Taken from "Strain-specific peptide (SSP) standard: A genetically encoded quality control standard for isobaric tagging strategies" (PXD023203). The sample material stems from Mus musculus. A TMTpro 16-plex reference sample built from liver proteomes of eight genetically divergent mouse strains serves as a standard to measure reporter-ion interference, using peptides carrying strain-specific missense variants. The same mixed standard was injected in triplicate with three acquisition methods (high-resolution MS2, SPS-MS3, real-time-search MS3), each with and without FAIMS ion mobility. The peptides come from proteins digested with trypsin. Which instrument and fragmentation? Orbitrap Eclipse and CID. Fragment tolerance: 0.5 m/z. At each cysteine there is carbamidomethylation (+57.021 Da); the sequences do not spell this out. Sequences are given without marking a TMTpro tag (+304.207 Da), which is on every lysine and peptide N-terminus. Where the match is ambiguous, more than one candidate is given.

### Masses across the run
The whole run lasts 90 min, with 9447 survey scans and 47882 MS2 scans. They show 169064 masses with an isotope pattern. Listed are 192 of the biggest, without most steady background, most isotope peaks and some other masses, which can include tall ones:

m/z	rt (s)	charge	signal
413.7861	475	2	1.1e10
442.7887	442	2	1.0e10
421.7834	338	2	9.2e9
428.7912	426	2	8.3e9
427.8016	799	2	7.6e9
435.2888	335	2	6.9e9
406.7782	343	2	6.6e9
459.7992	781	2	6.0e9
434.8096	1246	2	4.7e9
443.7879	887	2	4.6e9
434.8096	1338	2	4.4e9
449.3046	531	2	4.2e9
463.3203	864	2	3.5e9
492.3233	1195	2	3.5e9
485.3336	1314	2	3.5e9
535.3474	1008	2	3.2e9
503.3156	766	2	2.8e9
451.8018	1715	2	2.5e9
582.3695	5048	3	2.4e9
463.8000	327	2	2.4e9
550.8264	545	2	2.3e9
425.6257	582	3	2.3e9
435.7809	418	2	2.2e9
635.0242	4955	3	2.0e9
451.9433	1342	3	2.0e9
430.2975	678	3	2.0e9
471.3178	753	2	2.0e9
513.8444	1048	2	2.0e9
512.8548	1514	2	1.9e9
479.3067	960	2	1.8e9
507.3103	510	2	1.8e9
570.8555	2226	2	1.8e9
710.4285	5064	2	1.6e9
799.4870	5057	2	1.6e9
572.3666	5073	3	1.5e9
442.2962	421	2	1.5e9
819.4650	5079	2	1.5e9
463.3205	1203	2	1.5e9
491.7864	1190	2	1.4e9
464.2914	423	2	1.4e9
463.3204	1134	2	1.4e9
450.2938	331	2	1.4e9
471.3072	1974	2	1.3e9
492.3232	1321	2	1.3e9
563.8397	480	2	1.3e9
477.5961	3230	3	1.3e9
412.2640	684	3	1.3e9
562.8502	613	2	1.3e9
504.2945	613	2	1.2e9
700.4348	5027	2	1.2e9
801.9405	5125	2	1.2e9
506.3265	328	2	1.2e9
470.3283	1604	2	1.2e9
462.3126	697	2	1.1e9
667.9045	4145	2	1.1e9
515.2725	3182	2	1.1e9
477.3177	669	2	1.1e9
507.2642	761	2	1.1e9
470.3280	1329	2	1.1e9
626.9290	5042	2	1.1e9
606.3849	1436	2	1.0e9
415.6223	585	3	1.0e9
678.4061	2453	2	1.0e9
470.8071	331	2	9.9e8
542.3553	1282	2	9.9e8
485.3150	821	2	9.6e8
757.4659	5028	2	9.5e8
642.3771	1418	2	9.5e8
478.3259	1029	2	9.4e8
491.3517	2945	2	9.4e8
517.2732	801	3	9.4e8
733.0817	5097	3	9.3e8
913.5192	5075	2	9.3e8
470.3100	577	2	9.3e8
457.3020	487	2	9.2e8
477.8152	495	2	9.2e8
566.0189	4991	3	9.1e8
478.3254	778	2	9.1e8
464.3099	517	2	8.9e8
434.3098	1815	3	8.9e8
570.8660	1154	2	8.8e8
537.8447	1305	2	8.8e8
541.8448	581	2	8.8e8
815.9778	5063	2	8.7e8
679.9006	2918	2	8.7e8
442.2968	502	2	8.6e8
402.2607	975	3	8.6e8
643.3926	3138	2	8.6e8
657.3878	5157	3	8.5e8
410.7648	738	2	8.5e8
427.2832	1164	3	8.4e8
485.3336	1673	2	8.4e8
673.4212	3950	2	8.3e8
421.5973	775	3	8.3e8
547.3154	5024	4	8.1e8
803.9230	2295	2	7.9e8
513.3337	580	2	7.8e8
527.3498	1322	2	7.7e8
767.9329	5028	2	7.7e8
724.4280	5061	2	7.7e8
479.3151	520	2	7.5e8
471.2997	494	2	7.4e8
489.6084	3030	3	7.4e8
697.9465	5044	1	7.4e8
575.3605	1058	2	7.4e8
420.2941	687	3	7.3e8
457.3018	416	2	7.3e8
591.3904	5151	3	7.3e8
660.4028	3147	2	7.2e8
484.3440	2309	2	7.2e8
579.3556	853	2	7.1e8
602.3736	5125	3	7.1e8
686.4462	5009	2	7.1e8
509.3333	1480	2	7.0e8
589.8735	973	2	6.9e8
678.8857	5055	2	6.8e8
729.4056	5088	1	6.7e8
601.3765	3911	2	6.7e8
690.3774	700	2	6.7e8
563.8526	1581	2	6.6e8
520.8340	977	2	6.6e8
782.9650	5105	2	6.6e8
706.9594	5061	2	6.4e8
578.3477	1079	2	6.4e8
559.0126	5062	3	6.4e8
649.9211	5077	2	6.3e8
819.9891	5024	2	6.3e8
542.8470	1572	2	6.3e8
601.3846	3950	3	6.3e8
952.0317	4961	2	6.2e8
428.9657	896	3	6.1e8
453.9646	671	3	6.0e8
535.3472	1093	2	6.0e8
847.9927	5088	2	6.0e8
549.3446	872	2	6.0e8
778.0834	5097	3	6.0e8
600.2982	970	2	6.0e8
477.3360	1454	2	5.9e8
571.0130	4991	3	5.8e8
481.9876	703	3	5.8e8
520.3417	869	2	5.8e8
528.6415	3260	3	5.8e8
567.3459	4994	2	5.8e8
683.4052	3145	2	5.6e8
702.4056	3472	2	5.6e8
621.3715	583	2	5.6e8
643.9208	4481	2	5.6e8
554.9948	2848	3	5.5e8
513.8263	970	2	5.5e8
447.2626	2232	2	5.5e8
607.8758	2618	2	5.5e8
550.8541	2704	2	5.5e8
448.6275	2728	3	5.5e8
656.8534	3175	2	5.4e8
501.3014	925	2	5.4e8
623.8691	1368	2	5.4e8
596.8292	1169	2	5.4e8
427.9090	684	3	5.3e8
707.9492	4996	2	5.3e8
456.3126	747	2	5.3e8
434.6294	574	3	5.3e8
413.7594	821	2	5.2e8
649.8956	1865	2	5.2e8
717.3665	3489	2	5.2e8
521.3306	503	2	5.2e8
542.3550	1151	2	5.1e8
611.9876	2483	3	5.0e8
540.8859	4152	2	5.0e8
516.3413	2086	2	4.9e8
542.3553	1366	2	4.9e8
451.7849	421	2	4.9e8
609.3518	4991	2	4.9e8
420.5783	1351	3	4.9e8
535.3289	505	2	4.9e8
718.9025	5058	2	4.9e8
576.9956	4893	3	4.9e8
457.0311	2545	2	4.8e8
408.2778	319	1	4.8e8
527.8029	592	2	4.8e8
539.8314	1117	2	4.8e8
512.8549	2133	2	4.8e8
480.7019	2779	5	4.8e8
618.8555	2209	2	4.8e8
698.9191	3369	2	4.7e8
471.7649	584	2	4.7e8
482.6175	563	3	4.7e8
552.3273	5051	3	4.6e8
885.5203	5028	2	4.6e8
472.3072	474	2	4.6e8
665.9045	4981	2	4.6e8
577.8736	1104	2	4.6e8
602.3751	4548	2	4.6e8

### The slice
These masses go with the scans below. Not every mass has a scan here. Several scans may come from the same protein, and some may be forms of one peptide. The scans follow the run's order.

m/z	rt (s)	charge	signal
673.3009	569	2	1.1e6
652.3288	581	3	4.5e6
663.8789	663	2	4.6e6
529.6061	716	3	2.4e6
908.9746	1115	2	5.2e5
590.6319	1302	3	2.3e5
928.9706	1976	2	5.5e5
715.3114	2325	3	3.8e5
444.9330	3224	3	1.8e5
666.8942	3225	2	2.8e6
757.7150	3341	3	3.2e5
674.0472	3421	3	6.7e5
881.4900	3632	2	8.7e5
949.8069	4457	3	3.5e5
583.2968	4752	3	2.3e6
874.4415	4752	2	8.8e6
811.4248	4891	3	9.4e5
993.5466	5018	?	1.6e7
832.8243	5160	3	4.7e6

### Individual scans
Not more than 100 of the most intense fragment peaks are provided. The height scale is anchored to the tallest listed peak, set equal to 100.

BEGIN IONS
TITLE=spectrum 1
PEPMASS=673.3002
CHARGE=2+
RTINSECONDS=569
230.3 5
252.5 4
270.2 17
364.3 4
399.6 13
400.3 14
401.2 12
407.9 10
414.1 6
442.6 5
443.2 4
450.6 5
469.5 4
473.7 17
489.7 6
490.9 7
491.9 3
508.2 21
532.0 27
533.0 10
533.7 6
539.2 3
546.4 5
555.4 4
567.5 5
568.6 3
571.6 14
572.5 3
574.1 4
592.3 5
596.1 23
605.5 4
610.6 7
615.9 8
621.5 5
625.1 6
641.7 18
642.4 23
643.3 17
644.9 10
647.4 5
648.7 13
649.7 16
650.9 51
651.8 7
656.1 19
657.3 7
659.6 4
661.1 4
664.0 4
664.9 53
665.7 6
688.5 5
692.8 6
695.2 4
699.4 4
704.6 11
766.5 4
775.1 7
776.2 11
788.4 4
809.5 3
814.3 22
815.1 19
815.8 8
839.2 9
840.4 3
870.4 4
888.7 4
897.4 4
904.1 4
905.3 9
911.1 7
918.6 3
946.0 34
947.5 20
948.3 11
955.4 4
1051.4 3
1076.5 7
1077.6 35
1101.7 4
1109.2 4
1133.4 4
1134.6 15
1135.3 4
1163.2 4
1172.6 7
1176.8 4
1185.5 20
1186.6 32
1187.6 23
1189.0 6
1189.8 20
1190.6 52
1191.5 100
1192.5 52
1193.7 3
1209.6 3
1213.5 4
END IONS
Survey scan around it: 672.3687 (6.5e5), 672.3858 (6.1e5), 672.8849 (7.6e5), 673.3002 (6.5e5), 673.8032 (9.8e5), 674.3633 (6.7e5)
Possible identities: {"HEAGDMMGGH": "high"}
From: Cathepsin B (Ctsb, P10605)
Matched peaks:
270.2 → y3
401.2 → y4
407.9 → b5(2+)
642.4 → b3
699.4 → b4
814.3 → b5
1076.5 → b7
1172.6 → b9-H2O
1190.6 → b9

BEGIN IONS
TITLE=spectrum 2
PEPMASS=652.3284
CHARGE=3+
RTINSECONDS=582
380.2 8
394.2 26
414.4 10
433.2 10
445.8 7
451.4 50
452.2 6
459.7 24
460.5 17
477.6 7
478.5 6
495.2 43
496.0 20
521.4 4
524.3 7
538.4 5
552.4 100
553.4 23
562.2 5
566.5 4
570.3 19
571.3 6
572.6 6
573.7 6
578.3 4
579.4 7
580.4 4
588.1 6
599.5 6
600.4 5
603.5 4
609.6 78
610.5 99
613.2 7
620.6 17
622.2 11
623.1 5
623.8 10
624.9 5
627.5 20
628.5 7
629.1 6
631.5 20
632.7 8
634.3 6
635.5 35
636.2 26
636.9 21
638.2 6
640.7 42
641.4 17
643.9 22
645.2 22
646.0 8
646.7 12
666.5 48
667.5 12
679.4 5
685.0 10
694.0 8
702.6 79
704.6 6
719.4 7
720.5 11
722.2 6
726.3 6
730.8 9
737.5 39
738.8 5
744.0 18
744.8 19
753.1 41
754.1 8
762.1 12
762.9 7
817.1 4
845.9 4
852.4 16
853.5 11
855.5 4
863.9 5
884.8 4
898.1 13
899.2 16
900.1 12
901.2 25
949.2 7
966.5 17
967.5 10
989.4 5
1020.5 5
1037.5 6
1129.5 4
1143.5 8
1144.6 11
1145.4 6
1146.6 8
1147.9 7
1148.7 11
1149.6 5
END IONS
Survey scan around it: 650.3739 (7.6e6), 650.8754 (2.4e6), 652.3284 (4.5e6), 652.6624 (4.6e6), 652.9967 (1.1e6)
Possible identities: {"QHGCMANDANTK": "high"}
From: ADP-ribosylation factor GTPase-activating protein 2 (Arfgap2, Q99K28)
Matched peaks:
394.2 → b4(2+)
451.4 → y1
452.2 → y1 isotope
459.7 → b5(2+)
495.2 → b6(2+)
552.4 → y2
553.4 → y2 isotope
570.3 → b2
571.3 → b2 isotope
609.6 → b8(2+)
645.2 → b9(2+)
646.7 → precursor-H2O(3+)
666.5 → y3
667.5 → y3 isotope
702.6 → b10(2+)
720.5 → y4-NH3
737.5 → y4
744.0 → b11-H2O(2+)
753.1 → b11(2+)
762.1 → y11(2+)
852.4 → y5
966.5 → y6
967.5 → y6 isotope

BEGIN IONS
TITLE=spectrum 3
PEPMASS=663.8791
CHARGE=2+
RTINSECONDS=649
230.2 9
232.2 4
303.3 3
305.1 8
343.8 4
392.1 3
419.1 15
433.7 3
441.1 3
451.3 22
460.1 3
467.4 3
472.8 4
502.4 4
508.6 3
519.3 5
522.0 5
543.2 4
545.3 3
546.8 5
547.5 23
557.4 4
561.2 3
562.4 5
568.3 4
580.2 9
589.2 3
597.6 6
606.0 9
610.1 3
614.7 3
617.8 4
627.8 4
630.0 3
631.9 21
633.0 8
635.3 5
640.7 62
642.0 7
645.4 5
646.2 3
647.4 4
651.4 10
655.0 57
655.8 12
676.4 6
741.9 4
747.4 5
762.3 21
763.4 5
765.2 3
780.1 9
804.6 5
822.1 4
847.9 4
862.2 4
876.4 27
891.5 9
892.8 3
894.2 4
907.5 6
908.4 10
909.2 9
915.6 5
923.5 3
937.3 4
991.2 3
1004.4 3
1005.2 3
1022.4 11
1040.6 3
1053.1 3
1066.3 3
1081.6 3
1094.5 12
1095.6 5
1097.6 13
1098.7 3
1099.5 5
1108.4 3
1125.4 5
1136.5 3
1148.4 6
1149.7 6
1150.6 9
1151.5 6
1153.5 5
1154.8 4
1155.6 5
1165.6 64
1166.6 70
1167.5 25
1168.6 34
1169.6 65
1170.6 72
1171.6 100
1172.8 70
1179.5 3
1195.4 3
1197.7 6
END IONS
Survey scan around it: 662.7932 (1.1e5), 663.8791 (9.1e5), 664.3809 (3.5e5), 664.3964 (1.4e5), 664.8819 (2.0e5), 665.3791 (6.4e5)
Possible identities: {"GANEAT(+27.99)K": "low"}
From: NHP2-like protein 1 (Snu13, Q9D0T1), if the peptide is right
Matched peaks:
451.3 → y1
519.3 → a3
547.5 → b3
562.4 → y2-H2O
580.2 → y2
651.4 → y3
655.0 → precursor-H2O(2+)
676.4 → b4
747.4 → b5
762.3 → y4-H2O
780.1 → y4
876.4 → b6

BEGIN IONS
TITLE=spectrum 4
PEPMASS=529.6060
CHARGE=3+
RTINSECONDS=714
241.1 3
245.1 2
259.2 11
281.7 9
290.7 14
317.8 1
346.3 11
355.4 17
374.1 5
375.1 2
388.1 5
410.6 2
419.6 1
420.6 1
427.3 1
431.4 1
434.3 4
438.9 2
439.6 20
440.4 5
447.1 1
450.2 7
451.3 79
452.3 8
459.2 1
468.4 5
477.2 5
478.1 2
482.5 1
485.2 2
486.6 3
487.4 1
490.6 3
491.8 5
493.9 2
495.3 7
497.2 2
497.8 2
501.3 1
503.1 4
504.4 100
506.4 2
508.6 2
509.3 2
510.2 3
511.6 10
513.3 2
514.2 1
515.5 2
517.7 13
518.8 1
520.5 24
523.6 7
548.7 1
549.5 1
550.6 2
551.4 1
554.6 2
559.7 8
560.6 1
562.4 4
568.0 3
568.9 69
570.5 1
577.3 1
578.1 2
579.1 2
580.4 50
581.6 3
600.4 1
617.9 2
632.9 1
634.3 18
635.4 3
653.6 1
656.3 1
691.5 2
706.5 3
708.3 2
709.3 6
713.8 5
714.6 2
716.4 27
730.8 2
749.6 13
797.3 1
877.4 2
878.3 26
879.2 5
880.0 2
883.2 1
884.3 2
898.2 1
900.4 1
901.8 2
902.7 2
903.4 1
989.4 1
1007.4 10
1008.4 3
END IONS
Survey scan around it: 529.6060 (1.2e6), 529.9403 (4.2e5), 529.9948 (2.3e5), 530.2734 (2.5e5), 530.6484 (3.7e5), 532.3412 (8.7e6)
Possible identities: {"EAEDEEEK": "high"}
From: Translational activator of cytochrome c oxidase 1 (Taco1, Q8K0Z7)
Matched peaks:
290.7 → y2(2+)
355.4 → y3(2+)
439.6 → b5(2+)
451.3 → y1
452.3 → y1 isotope
504.4 → b6(2+)
559.7 → b7-H2O(2+)
562.4 → y2-H2O
568.9 → b7(2+)
580.4 → y2
634.3 → b3
635.4 → b3 isotope
709.3 → y3
749.6 → b4
878.3 → b5
879.2 → b5 isotope
1007.4 → b6
1008.4 → b6 isotope

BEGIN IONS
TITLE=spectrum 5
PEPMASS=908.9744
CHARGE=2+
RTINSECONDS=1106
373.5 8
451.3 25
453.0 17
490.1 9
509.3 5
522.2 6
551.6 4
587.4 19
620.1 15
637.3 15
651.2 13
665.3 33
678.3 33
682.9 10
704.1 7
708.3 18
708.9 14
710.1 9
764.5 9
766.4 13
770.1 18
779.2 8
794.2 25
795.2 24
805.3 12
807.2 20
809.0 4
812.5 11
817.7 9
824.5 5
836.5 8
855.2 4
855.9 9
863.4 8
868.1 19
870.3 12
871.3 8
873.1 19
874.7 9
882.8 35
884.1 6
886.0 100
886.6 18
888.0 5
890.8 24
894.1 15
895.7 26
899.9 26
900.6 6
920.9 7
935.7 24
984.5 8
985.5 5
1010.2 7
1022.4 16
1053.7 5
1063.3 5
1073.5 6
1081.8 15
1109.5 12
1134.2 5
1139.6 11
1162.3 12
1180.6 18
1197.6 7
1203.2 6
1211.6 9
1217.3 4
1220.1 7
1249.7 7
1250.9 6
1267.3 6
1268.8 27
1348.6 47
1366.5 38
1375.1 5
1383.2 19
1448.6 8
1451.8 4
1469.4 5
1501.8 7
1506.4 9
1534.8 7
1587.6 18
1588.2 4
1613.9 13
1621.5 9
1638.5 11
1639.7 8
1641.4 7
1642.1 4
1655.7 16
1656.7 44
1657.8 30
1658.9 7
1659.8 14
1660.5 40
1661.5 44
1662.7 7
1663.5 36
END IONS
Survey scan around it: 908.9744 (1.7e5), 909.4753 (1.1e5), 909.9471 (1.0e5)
Possible identities: {"S(+27.99)EEEQSSASVK": "fairly high"}
From: Heterogeneous nuclear ribonucleoproteins C1/C2 (Hnrnpc, Q9Z204)
Matched peaks:
451.3 → y1
637.3 → y3
678.3 → b3
708.3 → y4
779.2 → a4
807.2 → b4
882.8 → y6
899.9 → precursor-H2O(2+)
1022.4 → b6
1109.5 → b7
1139.6 → y8
1180.6 → b8
1267.3 → b9
1268.8 → y9
1348.6 → b10-H2O
1366.5 → b10

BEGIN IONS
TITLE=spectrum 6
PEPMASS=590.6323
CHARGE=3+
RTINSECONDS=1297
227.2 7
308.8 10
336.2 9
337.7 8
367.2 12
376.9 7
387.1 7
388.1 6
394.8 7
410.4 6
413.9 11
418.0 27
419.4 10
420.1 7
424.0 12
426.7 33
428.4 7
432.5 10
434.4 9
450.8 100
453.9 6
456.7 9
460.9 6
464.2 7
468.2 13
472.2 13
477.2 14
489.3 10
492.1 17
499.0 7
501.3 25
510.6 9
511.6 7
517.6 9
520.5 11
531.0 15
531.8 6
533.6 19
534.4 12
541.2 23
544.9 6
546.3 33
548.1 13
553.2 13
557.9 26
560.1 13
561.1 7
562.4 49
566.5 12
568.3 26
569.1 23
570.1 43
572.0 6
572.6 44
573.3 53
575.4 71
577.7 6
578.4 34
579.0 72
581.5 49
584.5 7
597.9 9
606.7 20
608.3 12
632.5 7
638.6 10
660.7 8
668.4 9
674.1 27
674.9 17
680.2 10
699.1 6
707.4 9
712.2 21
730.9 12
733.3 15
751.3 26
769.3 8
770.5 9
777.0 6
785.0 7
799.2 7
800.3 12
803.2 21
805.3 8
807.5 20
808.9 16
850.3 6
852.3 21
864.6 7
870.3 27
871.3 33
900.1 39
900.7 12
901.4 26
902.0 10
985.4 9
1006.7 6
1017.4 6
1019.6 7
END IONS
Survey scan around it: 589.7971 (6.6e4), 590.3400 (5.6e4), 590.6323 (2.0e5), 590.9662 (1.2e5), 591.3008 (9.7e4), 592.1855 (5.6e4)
Possible identities: {"YLSTTPETTHCR": "high"}
From: Zinc finger and BTB domain-containing protein 20 (Zbtb20, Q8K0L9)
Matched peaks:
337.7 → y5(2+)
450.8 → y7(2+)
468.2 → b1
472.2 → y3
501.3 → y8(2+)
553.2 → a2
573.3 → y4
668.4 → b3
674.1 → y5
751.3 → b4-H2O
769.3 → b4
803.2 → y6
852.3 → b5-H2O
870.3 → b5
900.1 → y7

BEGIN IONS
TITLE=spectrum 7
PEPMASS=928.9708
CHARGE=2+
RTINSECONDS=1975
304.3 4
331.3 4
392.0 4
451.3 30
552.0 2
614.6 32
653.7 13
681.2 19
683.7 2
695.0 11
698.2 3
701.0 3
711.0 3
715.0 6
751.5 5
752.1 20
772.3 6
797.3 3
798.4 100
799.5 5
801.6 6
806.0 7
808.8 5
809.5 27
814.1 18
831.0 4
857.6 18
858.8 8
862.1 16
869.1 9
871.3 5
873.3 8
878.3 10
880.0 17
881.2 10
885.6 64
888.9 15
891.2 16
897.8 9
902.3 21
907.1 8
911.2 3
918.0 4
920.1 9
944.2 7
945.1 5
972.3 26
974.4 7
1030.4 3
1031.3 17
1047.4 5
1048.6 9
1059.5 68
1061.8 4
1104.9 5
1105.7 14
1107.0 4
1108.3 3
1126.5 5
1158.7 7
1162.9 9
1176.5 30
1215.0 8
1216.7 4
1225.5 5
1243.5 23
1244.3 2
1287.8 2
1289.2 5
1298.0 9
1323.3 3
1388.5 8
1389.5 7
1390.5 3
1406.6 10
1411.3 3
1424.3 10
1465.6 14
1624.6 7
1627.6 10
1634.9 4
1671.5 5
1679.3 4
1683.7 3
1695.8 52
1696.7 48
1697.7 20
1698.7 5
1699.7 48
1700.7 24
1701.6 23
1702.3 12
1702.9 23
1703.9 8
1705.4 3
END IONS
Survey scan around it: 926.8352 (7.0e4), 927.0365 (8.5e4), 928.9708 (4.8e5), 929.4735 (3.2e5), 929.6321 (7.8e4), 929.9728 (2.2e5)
Possible identities: {"SCEAGYSPSYK": "high"}
From: Cathepsin B (Ctsb, P10605)
Matched peaks:
451.3 → y1
614.6 → y2
681.2 → b3
752.1 → b4
798.4 → y4
799.5 → y4 isotope
809.5 → b5
885.6 → y5
920.1 → precursor-H2O(2+)
972.3 → b6
1030.4 → y6-H2O
1048.6 → y6
1059.5 → b7
1105.7 → y7
1158.7 → y8-H2O
1176.5 → y8
1225.5 → b9-H2O
1243.5 → b9
1388.5 → b10-H2O
1389.5 → b10-H2O isotope
1406.6 → b10
1465.6 → y10

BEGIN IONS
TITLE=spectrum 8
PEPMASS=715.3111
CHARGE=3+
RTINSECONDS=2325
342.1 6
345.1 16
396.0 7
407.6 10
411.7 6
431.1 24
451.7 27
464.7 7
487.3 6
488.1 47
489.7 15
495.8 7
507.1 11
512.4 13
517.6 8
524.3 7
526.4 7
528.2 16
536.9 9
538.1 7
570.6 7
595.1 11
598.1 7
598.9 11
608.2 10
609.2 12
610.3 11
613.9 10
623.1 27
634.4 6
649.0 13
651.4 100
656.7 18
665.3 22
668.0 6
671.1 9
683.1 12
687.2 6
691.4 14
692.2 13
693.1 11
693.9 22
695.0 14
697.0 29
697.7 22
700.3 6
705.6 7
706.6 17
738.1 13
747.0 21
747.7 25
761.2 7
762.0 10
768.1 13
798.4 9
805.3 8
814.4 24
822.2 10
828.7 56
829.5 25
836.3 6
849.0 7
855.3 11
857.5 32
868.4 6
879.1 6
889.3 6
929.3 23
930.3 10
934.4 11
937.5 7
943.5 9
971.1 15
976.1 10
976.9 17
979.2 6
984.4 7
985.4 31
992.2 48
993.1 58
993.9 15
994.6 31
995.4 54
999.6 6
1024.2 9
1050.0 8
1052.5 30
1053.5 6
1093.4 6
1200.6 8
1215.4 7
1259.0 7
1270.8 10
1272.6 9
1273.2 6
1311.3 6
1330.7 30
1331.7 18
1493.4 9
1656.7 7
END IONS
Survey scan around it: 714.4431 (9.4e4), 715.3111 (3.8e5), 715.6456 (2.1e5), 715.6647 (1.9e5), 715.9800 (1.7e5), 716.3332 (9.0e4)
Possible identities: {"QEMEDDYDYYGQQR": "high"}
From: Zinc finger and BTB domain-containing protein 20 (Zbtb20, Q8K0L9)
Matched peaks:
431.1 → y3
488.1 → y4
608.2 → b7(2+)
634.4 → y5-NH3
651.4 → y5
665.3 → a3
747.7 → b9(2+)
805.3 → b4-NH3
814.4 → y6
822.2 → b4
828.7 → b10(2+)
857.5 → b11(2+)
929.3 → y7
930.3 → y7 isotope
937.5 → b5
985.4 → b13(2+)
1052.5 → b6
1053.5 → b6 isotope
1215.4 → b7
1330.7 → b8
1331.7 → b8 isotope
1656.7 → b10

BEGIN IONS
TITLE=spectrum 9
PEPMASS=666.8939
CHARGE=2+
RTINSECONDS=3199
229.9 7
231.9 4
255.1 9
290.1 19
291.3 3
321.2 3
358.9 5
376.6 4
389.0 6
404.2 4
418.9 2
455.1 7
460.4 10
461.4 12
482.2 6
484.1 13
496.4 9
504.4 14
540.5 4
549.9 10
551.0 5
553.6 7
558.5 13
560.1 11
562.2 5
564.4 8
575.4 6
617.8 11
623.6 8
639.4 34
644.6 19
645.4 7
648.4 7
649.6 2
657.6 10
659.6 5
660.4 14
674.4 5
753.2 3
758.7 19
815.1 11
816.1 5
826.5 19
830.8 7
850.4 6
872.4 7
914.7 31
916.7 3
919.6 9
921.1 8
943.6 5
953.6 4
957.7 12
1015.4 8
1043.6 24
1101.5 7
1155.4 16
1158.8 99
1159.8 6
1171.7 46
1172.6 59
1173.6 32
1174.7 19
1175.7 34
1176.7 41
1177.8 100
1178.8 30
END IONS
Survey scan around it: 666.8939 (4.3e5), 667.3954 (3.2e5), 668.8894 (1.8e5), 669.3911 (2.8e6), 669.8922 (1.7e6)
Possible identities: {"GVVVVGVEDR": "high"}
From: Translational activator of cytochrome c oxidase 1 (Taco1, Q8K0Z7)
Matched peaks:
290.1 → y2
461.4 → b2
575.4 → y5
659.6 → b4
674.4 → y6
758.7 → b5
872.4 → y8
914.7 → b7
953.6 → y9-H2O
1043.6 → b8
1158.8 → b9
1159.8 → b9 isotope

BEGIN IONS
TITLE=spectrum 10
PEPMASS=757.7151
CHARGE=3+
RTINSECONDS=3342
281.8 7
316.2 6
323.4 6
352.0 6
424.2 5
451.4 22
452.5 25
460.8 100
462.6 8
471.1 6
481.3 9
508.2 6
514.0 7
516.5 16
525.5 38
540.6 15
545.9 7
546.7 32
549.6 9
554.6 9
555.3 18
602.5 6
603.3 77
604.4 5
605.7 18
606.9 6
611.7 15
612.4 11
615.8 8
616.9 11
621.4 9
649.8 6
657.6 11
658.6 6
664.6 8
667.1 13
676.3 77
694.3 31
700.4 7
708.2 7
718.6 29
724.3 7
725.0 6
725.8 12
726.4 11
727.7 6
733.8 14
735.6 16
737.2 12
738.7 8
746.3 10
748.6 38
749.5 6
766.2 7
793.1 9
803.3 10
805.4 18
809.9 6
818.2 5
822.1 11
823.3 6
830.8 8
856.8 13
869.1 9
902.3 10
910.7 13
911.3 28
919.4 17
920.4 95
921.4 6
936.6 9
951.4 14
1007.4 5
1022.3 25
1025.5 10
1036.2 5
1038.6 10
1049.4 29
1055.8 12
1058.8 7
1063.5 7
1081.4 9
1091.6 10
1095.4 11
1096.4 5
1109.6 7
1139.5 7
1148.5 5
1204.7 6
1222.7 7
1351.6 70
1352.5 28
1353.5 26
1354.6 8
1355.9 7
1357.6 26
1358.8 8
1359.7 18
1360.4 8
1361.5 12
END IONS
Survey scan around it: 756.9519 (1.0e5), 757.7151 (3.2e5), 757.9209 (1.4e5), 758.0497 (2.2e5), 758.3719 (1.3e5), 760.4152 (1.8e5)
Possible identities: {"QEMEEASLEPENEK": "high"}
From: Scaffold attachment factor B1 (Safb, D3YXK2)
Matched peaks:
451.4 → y1
460.8 → y5(2+)
525.5 → y6(2+)
555.3 → b7(2+)
611.7 → b8(2+)
676.3 → b9(2+)
694.3 → y3
725.0 → b10(2+)
725.8 → y10(2+)
805.4 → y4-H2O or b4-NH3
822.1 → b4
920.4 → y5
921.4 → y5 isotope
951.4 → b5
1022.3 → b6
1049.4 → y6
1109.6 → b7
1351.6 → b9
1352.5 → b9 isotope

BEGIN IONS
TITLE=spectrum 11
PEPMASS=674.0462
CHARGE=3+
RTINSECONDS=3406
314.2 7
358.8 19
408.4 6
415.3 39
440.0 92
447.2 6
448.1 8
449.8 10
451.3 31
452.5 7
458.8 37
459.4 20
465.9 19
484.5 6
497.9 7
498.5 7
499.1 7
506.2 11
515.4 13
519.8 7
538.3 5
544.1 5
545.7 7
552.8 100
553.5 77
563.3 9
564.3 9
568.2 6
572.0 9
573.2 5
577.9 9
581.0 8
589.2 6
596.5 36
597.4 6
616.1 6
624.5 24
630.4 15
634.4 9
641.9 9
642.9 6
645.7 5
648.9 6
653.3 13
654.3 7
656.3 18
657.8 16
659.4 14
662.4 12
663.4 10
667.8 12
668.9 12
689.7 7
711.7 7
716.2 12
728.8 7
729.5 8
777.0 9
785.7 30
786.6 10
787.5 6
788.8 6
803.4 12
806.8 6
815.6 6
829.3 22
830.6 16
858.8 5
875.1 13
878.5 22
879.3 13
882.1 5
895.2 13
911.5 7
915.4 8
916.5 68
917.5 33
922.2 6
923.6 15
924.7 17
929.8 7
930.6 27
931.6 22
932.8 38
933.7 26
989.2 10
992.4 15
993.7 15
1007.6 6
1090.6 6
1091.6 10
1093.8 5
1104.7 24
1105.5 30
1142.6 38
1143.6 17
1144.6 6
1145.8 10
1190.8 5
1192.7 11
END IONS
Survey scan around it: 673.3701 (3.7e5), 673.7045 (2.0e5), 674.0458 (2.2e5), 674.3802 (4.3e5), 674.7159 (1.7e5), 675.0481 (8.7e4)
Possible identities: {"APTAALSPEPQDSK": "high"}
From: Scaffold attachment factor B1 (Safb, D3YXK2) (or a close relative)
Matched peaks:
415.3 → b6(2+)
440.0 → y5(2+)
449.8 → b7-H2O(2+)
451.3 → y1
452.5 → y1 isotope
458.8 → b7(2+)
538.3 → y2
552.8 → y7(2+)
572.0 → b9(2+)
596.5 → y8(2+)
653.3 → y3 or y9(2+)
785.7 → b13(2+)
878.5 → y5
879.3 → y5 isotope
916.5 → b7
917.5 → b7 isotope
1007.6 → y6
1104.7 → y7
1142.6 → b9
1143.6 → b9 isotope

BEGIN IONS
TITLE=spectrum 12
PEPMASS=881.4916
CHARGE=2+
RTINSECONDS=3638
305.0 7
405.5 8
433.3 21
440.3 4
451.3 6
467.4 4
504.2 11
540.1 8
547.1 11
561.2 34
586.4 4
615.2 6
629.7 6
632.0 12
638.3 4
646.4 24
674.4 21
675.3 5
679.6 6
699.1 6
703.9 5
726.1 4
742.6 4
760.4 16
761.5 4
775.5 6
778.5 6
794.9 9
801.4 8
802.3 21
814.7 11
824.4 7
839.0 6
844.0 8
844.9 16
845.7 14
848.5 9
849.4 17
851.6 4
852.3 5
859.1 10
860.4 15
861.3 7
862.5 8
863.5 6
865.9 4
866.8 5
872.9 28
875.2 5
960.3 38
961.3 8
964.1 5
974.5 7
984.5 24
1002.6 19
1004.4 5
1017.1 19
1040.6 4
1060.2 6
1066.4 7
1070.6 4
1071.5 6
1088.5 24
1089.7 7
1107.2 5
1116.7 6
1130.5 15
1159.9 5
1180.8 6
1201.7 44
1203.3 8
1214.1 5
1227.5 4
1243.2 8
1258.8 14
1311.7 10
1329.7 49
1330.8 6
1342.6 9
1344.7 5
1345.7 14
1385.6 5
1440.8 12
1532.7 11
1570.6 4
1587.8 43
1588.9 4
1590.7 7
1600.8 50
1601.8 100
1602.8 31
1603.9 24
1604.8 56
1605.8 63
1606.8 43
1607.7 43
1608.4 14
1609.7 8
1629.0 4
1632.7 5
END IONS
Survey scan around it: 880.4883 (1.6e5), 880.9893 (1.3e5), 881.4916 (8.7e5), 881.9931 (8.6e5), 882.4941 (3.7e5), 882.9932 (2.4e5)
Possible identities: {"QQIQSIQQSIER": "high"}
From: NHP2-like protein 1 (Snu13, Q9D0T1)
Matched peaks:
433.3 → b1
504.2 → y4
561.2 → b2
646.4 → a3
674.4 → b3
675.3 → b3 isotope
760.4 → y6
761.5 → y6 isotope
802.3 → b4
960.3 → y8
961.3 → y8 isotope
974.5 → a6
984.5 → b6-H2O
1002.6 → b6
1070.6 → y9-H2O
1071.5 → y9-NH3
1088.5 → y9
1130.5 → b7
1201.7 → y10
1258.8 → b8
1311.7 → y11-H2O
1329.7 → y11
1330.8 → y11 isotope
1345.7 → b9
1440.8 → b10-H2O
1587.8 → b11
1588.9 → b11 isotope

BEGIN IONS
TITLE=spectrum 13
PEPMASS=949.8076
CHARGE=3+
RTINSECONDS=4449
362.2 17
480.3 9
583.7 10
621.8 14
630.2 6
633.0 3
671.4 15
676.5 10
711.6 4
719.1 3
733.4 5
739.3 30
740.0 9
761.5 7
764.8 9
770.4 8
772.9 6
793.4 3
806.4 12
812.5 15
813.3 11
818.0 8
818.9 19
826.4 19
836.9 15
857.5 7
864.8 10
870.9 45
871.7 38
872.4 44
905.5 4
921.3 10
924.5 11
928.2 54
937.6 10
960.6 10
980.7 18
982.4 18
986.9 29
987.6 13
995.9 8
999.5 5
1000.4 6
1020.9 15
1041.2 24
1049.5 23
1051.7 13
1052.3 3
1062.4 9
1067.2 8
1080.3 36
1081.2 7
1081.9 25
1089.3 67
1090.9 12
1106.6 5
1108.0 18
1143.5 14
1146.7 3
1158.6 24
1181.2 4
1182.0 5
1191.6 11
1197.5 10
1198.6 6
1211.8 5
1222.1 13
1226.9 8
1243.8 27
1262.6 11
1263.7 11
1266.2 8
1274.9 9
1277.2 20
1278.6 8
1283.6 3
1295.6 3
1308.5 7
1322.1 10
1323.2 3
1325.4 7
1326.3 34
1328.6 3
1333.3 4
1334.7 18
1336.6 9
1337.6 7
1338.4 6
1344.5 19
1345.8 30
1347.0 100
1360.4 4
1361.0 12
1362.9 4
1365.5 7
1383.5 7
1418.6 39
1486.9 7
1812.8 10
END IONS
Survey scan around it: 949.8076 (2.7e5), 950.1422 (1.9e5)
Possible identities: {"GPPDFSSDEEREPTPVLGSGASVGR": "fairly high"}
From: Lamina-associated polypeptide 2, isoforms beta/delta/epsilon/gamma (Tmpo, Q61029)
Matched peaks:
733.4 → y15-H2O(2+)
818.9 → b5
870.9 → y17(2+)
1089.3 → y21(2+)
1108.0 → b8
1243.8 → y24(2+)
1328.6 → b24-H2O(2+)

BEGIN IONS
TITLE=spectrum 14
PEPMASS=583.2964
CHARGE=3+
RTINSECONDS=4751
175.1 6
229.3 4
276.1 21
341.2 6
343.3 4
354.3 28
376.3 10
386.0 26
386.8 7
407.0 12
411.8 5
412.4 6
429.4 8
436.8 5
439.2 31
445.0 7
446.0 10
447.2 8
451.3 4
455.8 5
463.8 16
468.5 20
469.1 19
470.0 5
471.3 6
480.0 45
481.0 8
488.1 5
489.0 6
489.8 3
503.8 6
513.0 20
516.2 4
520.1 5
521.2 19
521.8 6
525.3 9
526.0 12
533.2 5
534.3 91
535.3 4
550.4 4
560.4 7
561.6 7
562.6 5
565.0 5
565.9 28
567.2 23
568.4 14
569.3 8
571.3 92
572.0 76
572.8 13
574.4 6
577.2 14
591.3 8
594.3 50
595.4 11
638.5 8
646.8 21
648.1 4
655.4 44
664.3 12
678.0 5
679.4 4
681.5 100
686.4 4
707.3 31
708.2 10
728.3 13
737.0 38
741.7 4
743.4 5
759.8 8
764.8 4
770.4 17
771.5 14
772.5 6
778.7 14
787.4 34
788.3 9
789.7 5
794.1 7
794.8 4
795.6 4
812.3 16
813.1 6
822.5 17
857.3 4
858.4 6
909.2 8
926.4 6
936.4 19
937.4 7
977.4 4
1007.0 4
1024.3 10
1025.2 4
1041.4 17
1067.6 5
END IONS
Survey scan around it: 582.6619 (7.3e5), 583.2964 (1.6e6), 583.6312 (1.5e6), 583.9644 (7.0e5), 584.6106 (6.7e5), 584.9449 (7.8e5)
Possible identities: {"AAFIDNMNQYTR": "high"}
From: Kynurenine--oxoglutarate transaminase 3 (Kyat3, Q71RI9)
Matched peaks:
175.1 → y1
276.1 → y2
376.3 → b1
407.0 → y6(2+)
439.2 → y3
463.8 → y7(2+)
469.1 → b6(2+)
521.2 → y8(2+)
525.3 → b7-H2O(2+)
534.3 → b7(2+)
567.2 → y4
591.3 → b8(2+)
594.3 → b3
595.4 → b3 isotope
655.4 → b9(2+)
664.3 → y5-NH3
681.5 → y5
707.3 → b4
708.2 → b4 isotope
737.0 → b10(2+)
787.4 → b11(2+)
812.3 → y6
813.1 → y6 isotope
822.5 → b5
926.4 → y7
936.4 → b6
937.4 → b6 isotope
1041.4 → y8
1067.6 → b7

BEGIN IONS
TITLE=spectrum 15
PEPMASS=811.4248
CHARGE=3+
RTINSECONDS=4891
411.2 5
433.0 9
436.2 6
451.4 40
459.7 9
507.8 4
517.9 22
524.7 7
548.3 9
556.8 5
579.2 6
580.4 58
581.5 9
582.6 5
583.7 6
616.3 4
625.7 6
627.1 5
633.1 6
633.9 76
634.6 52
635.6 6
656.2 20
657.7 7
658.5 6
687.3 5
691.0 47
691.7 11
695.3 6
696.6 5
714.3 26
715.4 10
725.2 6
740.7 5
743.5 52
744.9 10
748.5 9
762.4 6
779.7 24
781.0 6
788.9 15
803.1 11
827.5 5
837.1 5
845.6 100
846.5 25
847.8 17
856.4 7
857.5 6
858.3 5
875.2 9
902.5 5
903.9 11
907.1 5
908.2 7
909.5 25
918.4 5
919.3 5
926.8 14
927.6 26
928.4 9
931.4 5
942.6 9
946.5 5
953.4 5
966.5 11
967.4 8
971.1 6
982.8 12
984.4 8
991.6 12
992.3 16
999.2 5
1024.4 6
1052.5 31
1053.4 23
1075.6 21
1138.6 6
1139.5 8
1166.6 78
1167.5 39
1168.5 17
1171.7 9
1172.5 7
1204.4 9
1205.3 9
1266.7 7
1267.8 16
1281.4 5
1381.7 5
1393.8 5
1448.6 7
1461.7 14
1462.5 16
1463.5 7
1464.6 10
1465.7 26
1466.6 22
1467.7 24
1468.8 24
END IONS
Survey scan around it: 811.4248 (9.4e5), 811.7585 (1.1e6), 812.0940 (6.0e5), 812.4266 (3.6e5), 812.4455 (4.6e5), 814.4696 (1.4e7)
Possible identities: {"MVDESSVNPGQQLYEK": "high"}
From: Hexokinase-4 (Gck, P52792)
Matched peaks:
451.4 → y1
580.4 → y2
581.5 → y2 isotope
633.9 → y8(2+)
691.0 → y9(2+)
743.5 → y3
788.9 → b12(2+)
827.5 → y12(2+)
845.6 → b13(2+)
991.6 → b15(2+)
999.2 → y15(2+)
1052.5 → b7
1053.4 → b7 isotope
1166.6 → b8
1167.5 → b8 isotope
1266.7 → y8
1448.6 → b11

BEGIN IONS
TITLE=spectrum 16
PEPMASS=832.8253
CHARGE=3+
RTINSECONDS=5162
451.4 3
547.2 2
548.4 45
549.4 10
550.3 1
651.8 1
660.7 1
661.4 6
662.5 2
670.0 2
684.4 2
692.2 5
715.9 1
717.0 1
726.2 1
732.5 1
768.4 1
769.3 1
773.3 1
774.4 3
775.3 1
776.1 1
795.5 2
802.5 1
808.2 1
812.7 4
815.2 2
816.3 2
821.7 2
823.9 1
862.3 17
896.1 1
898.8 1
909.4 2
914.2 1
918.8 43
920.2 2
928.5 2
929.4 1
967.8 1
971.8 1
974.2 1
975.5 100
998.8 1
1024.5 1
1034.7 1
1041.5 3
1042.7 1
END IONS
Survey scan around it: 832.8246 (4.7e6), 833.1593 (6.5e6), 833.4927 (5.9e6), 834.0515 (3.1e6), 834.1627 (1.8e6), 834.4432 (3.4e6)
Possible identities: {"ESYPFLPTVIDGVLLPK": "fairly high"}
From: Liver carboxylesterase 1 (Ces1, Q8VCC2)
Matched peaks:
451.4 → y1
548.4 → y2
549.4 → y2 isotope
661.4 → y3
662.5 → y3 isotope
812.7 → b12(2+)
862.3 → b13(2+)
918.8 → b14(2+)
975.5 → b15(2+)
1041.5 → b6
1042.7 → b6 isotope

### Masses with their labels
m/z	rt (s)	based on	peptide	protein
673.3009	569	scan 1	HEAGDMMGGH	Ctsb
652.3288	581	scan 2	QHGCMANDANTK	Arfgap2
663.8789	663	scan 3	GANEAT(+27.99)K (only a guess)	Snu13, if the peptide is right
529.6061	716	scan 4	EAEDEEEK	Taco1
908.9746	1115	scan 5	S(+27.99)EEEQSSASVK	Hnrnpc
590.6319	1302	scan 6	YLSTTPETTHCR	Zbtb20
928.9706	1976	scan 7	SCEAGYSPSYK	Ctsb
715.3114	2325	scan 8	QEMEDDYDYYGQQR	Zbtb20
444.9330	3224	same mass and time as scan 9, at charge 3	GVVVVGVEDR	Taco1
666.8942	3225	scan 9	GVVVVGVEDR	Taco1
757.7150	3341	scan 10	QEMEEASLEPENEK	Safb
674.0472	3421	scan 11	APTAALSPEPQDSK	Safb (or a close relative)
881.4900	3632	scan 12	QQIQSIQQSIER	Snu13
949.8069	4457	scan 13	GPPDFSSDEEREPTPVLGSGASVGR	Tmpo
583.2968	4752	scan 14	AAFIDNMNQYTR	Kyat3
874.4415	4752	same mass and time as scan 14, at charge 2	AAFIDNMNQYTR	Kyat3
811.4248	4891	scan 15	MVDESSVNPGQQLYEK	Gck
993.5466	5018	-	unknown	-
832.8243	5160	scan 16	ESYPFLPTVIDGVLLPK	Ces1

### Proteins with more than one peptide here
- Scans 1 and 7: 2 peptides of Cathepsin B (Ctsb, P10605). These scans cover residues 210-220 and 269-278 of its 339 residues.
- Scans 4 and 9: 2 peptides of Translational activator of cytochrome c oxidase 1 (Taco1, Q8K0Z7). These scans cover residues 184-193 and 217-224 of its 294 residues.
- Scans 6 and 8: 2 peptides of Zinc finger and BTB domain-containing protein 20 (Zbtb20, Q8K0L9). These scans cover residues 301-312 and 331-344 of its 741 residues.
- Scans 10 and 11: 2 peptides of Scaffold attachment factor B1 (Safb, D3YXK2). These scans cover residues 203-216 and 360-373 of its 937 residues. 1 of the peptides could also come from a close relative.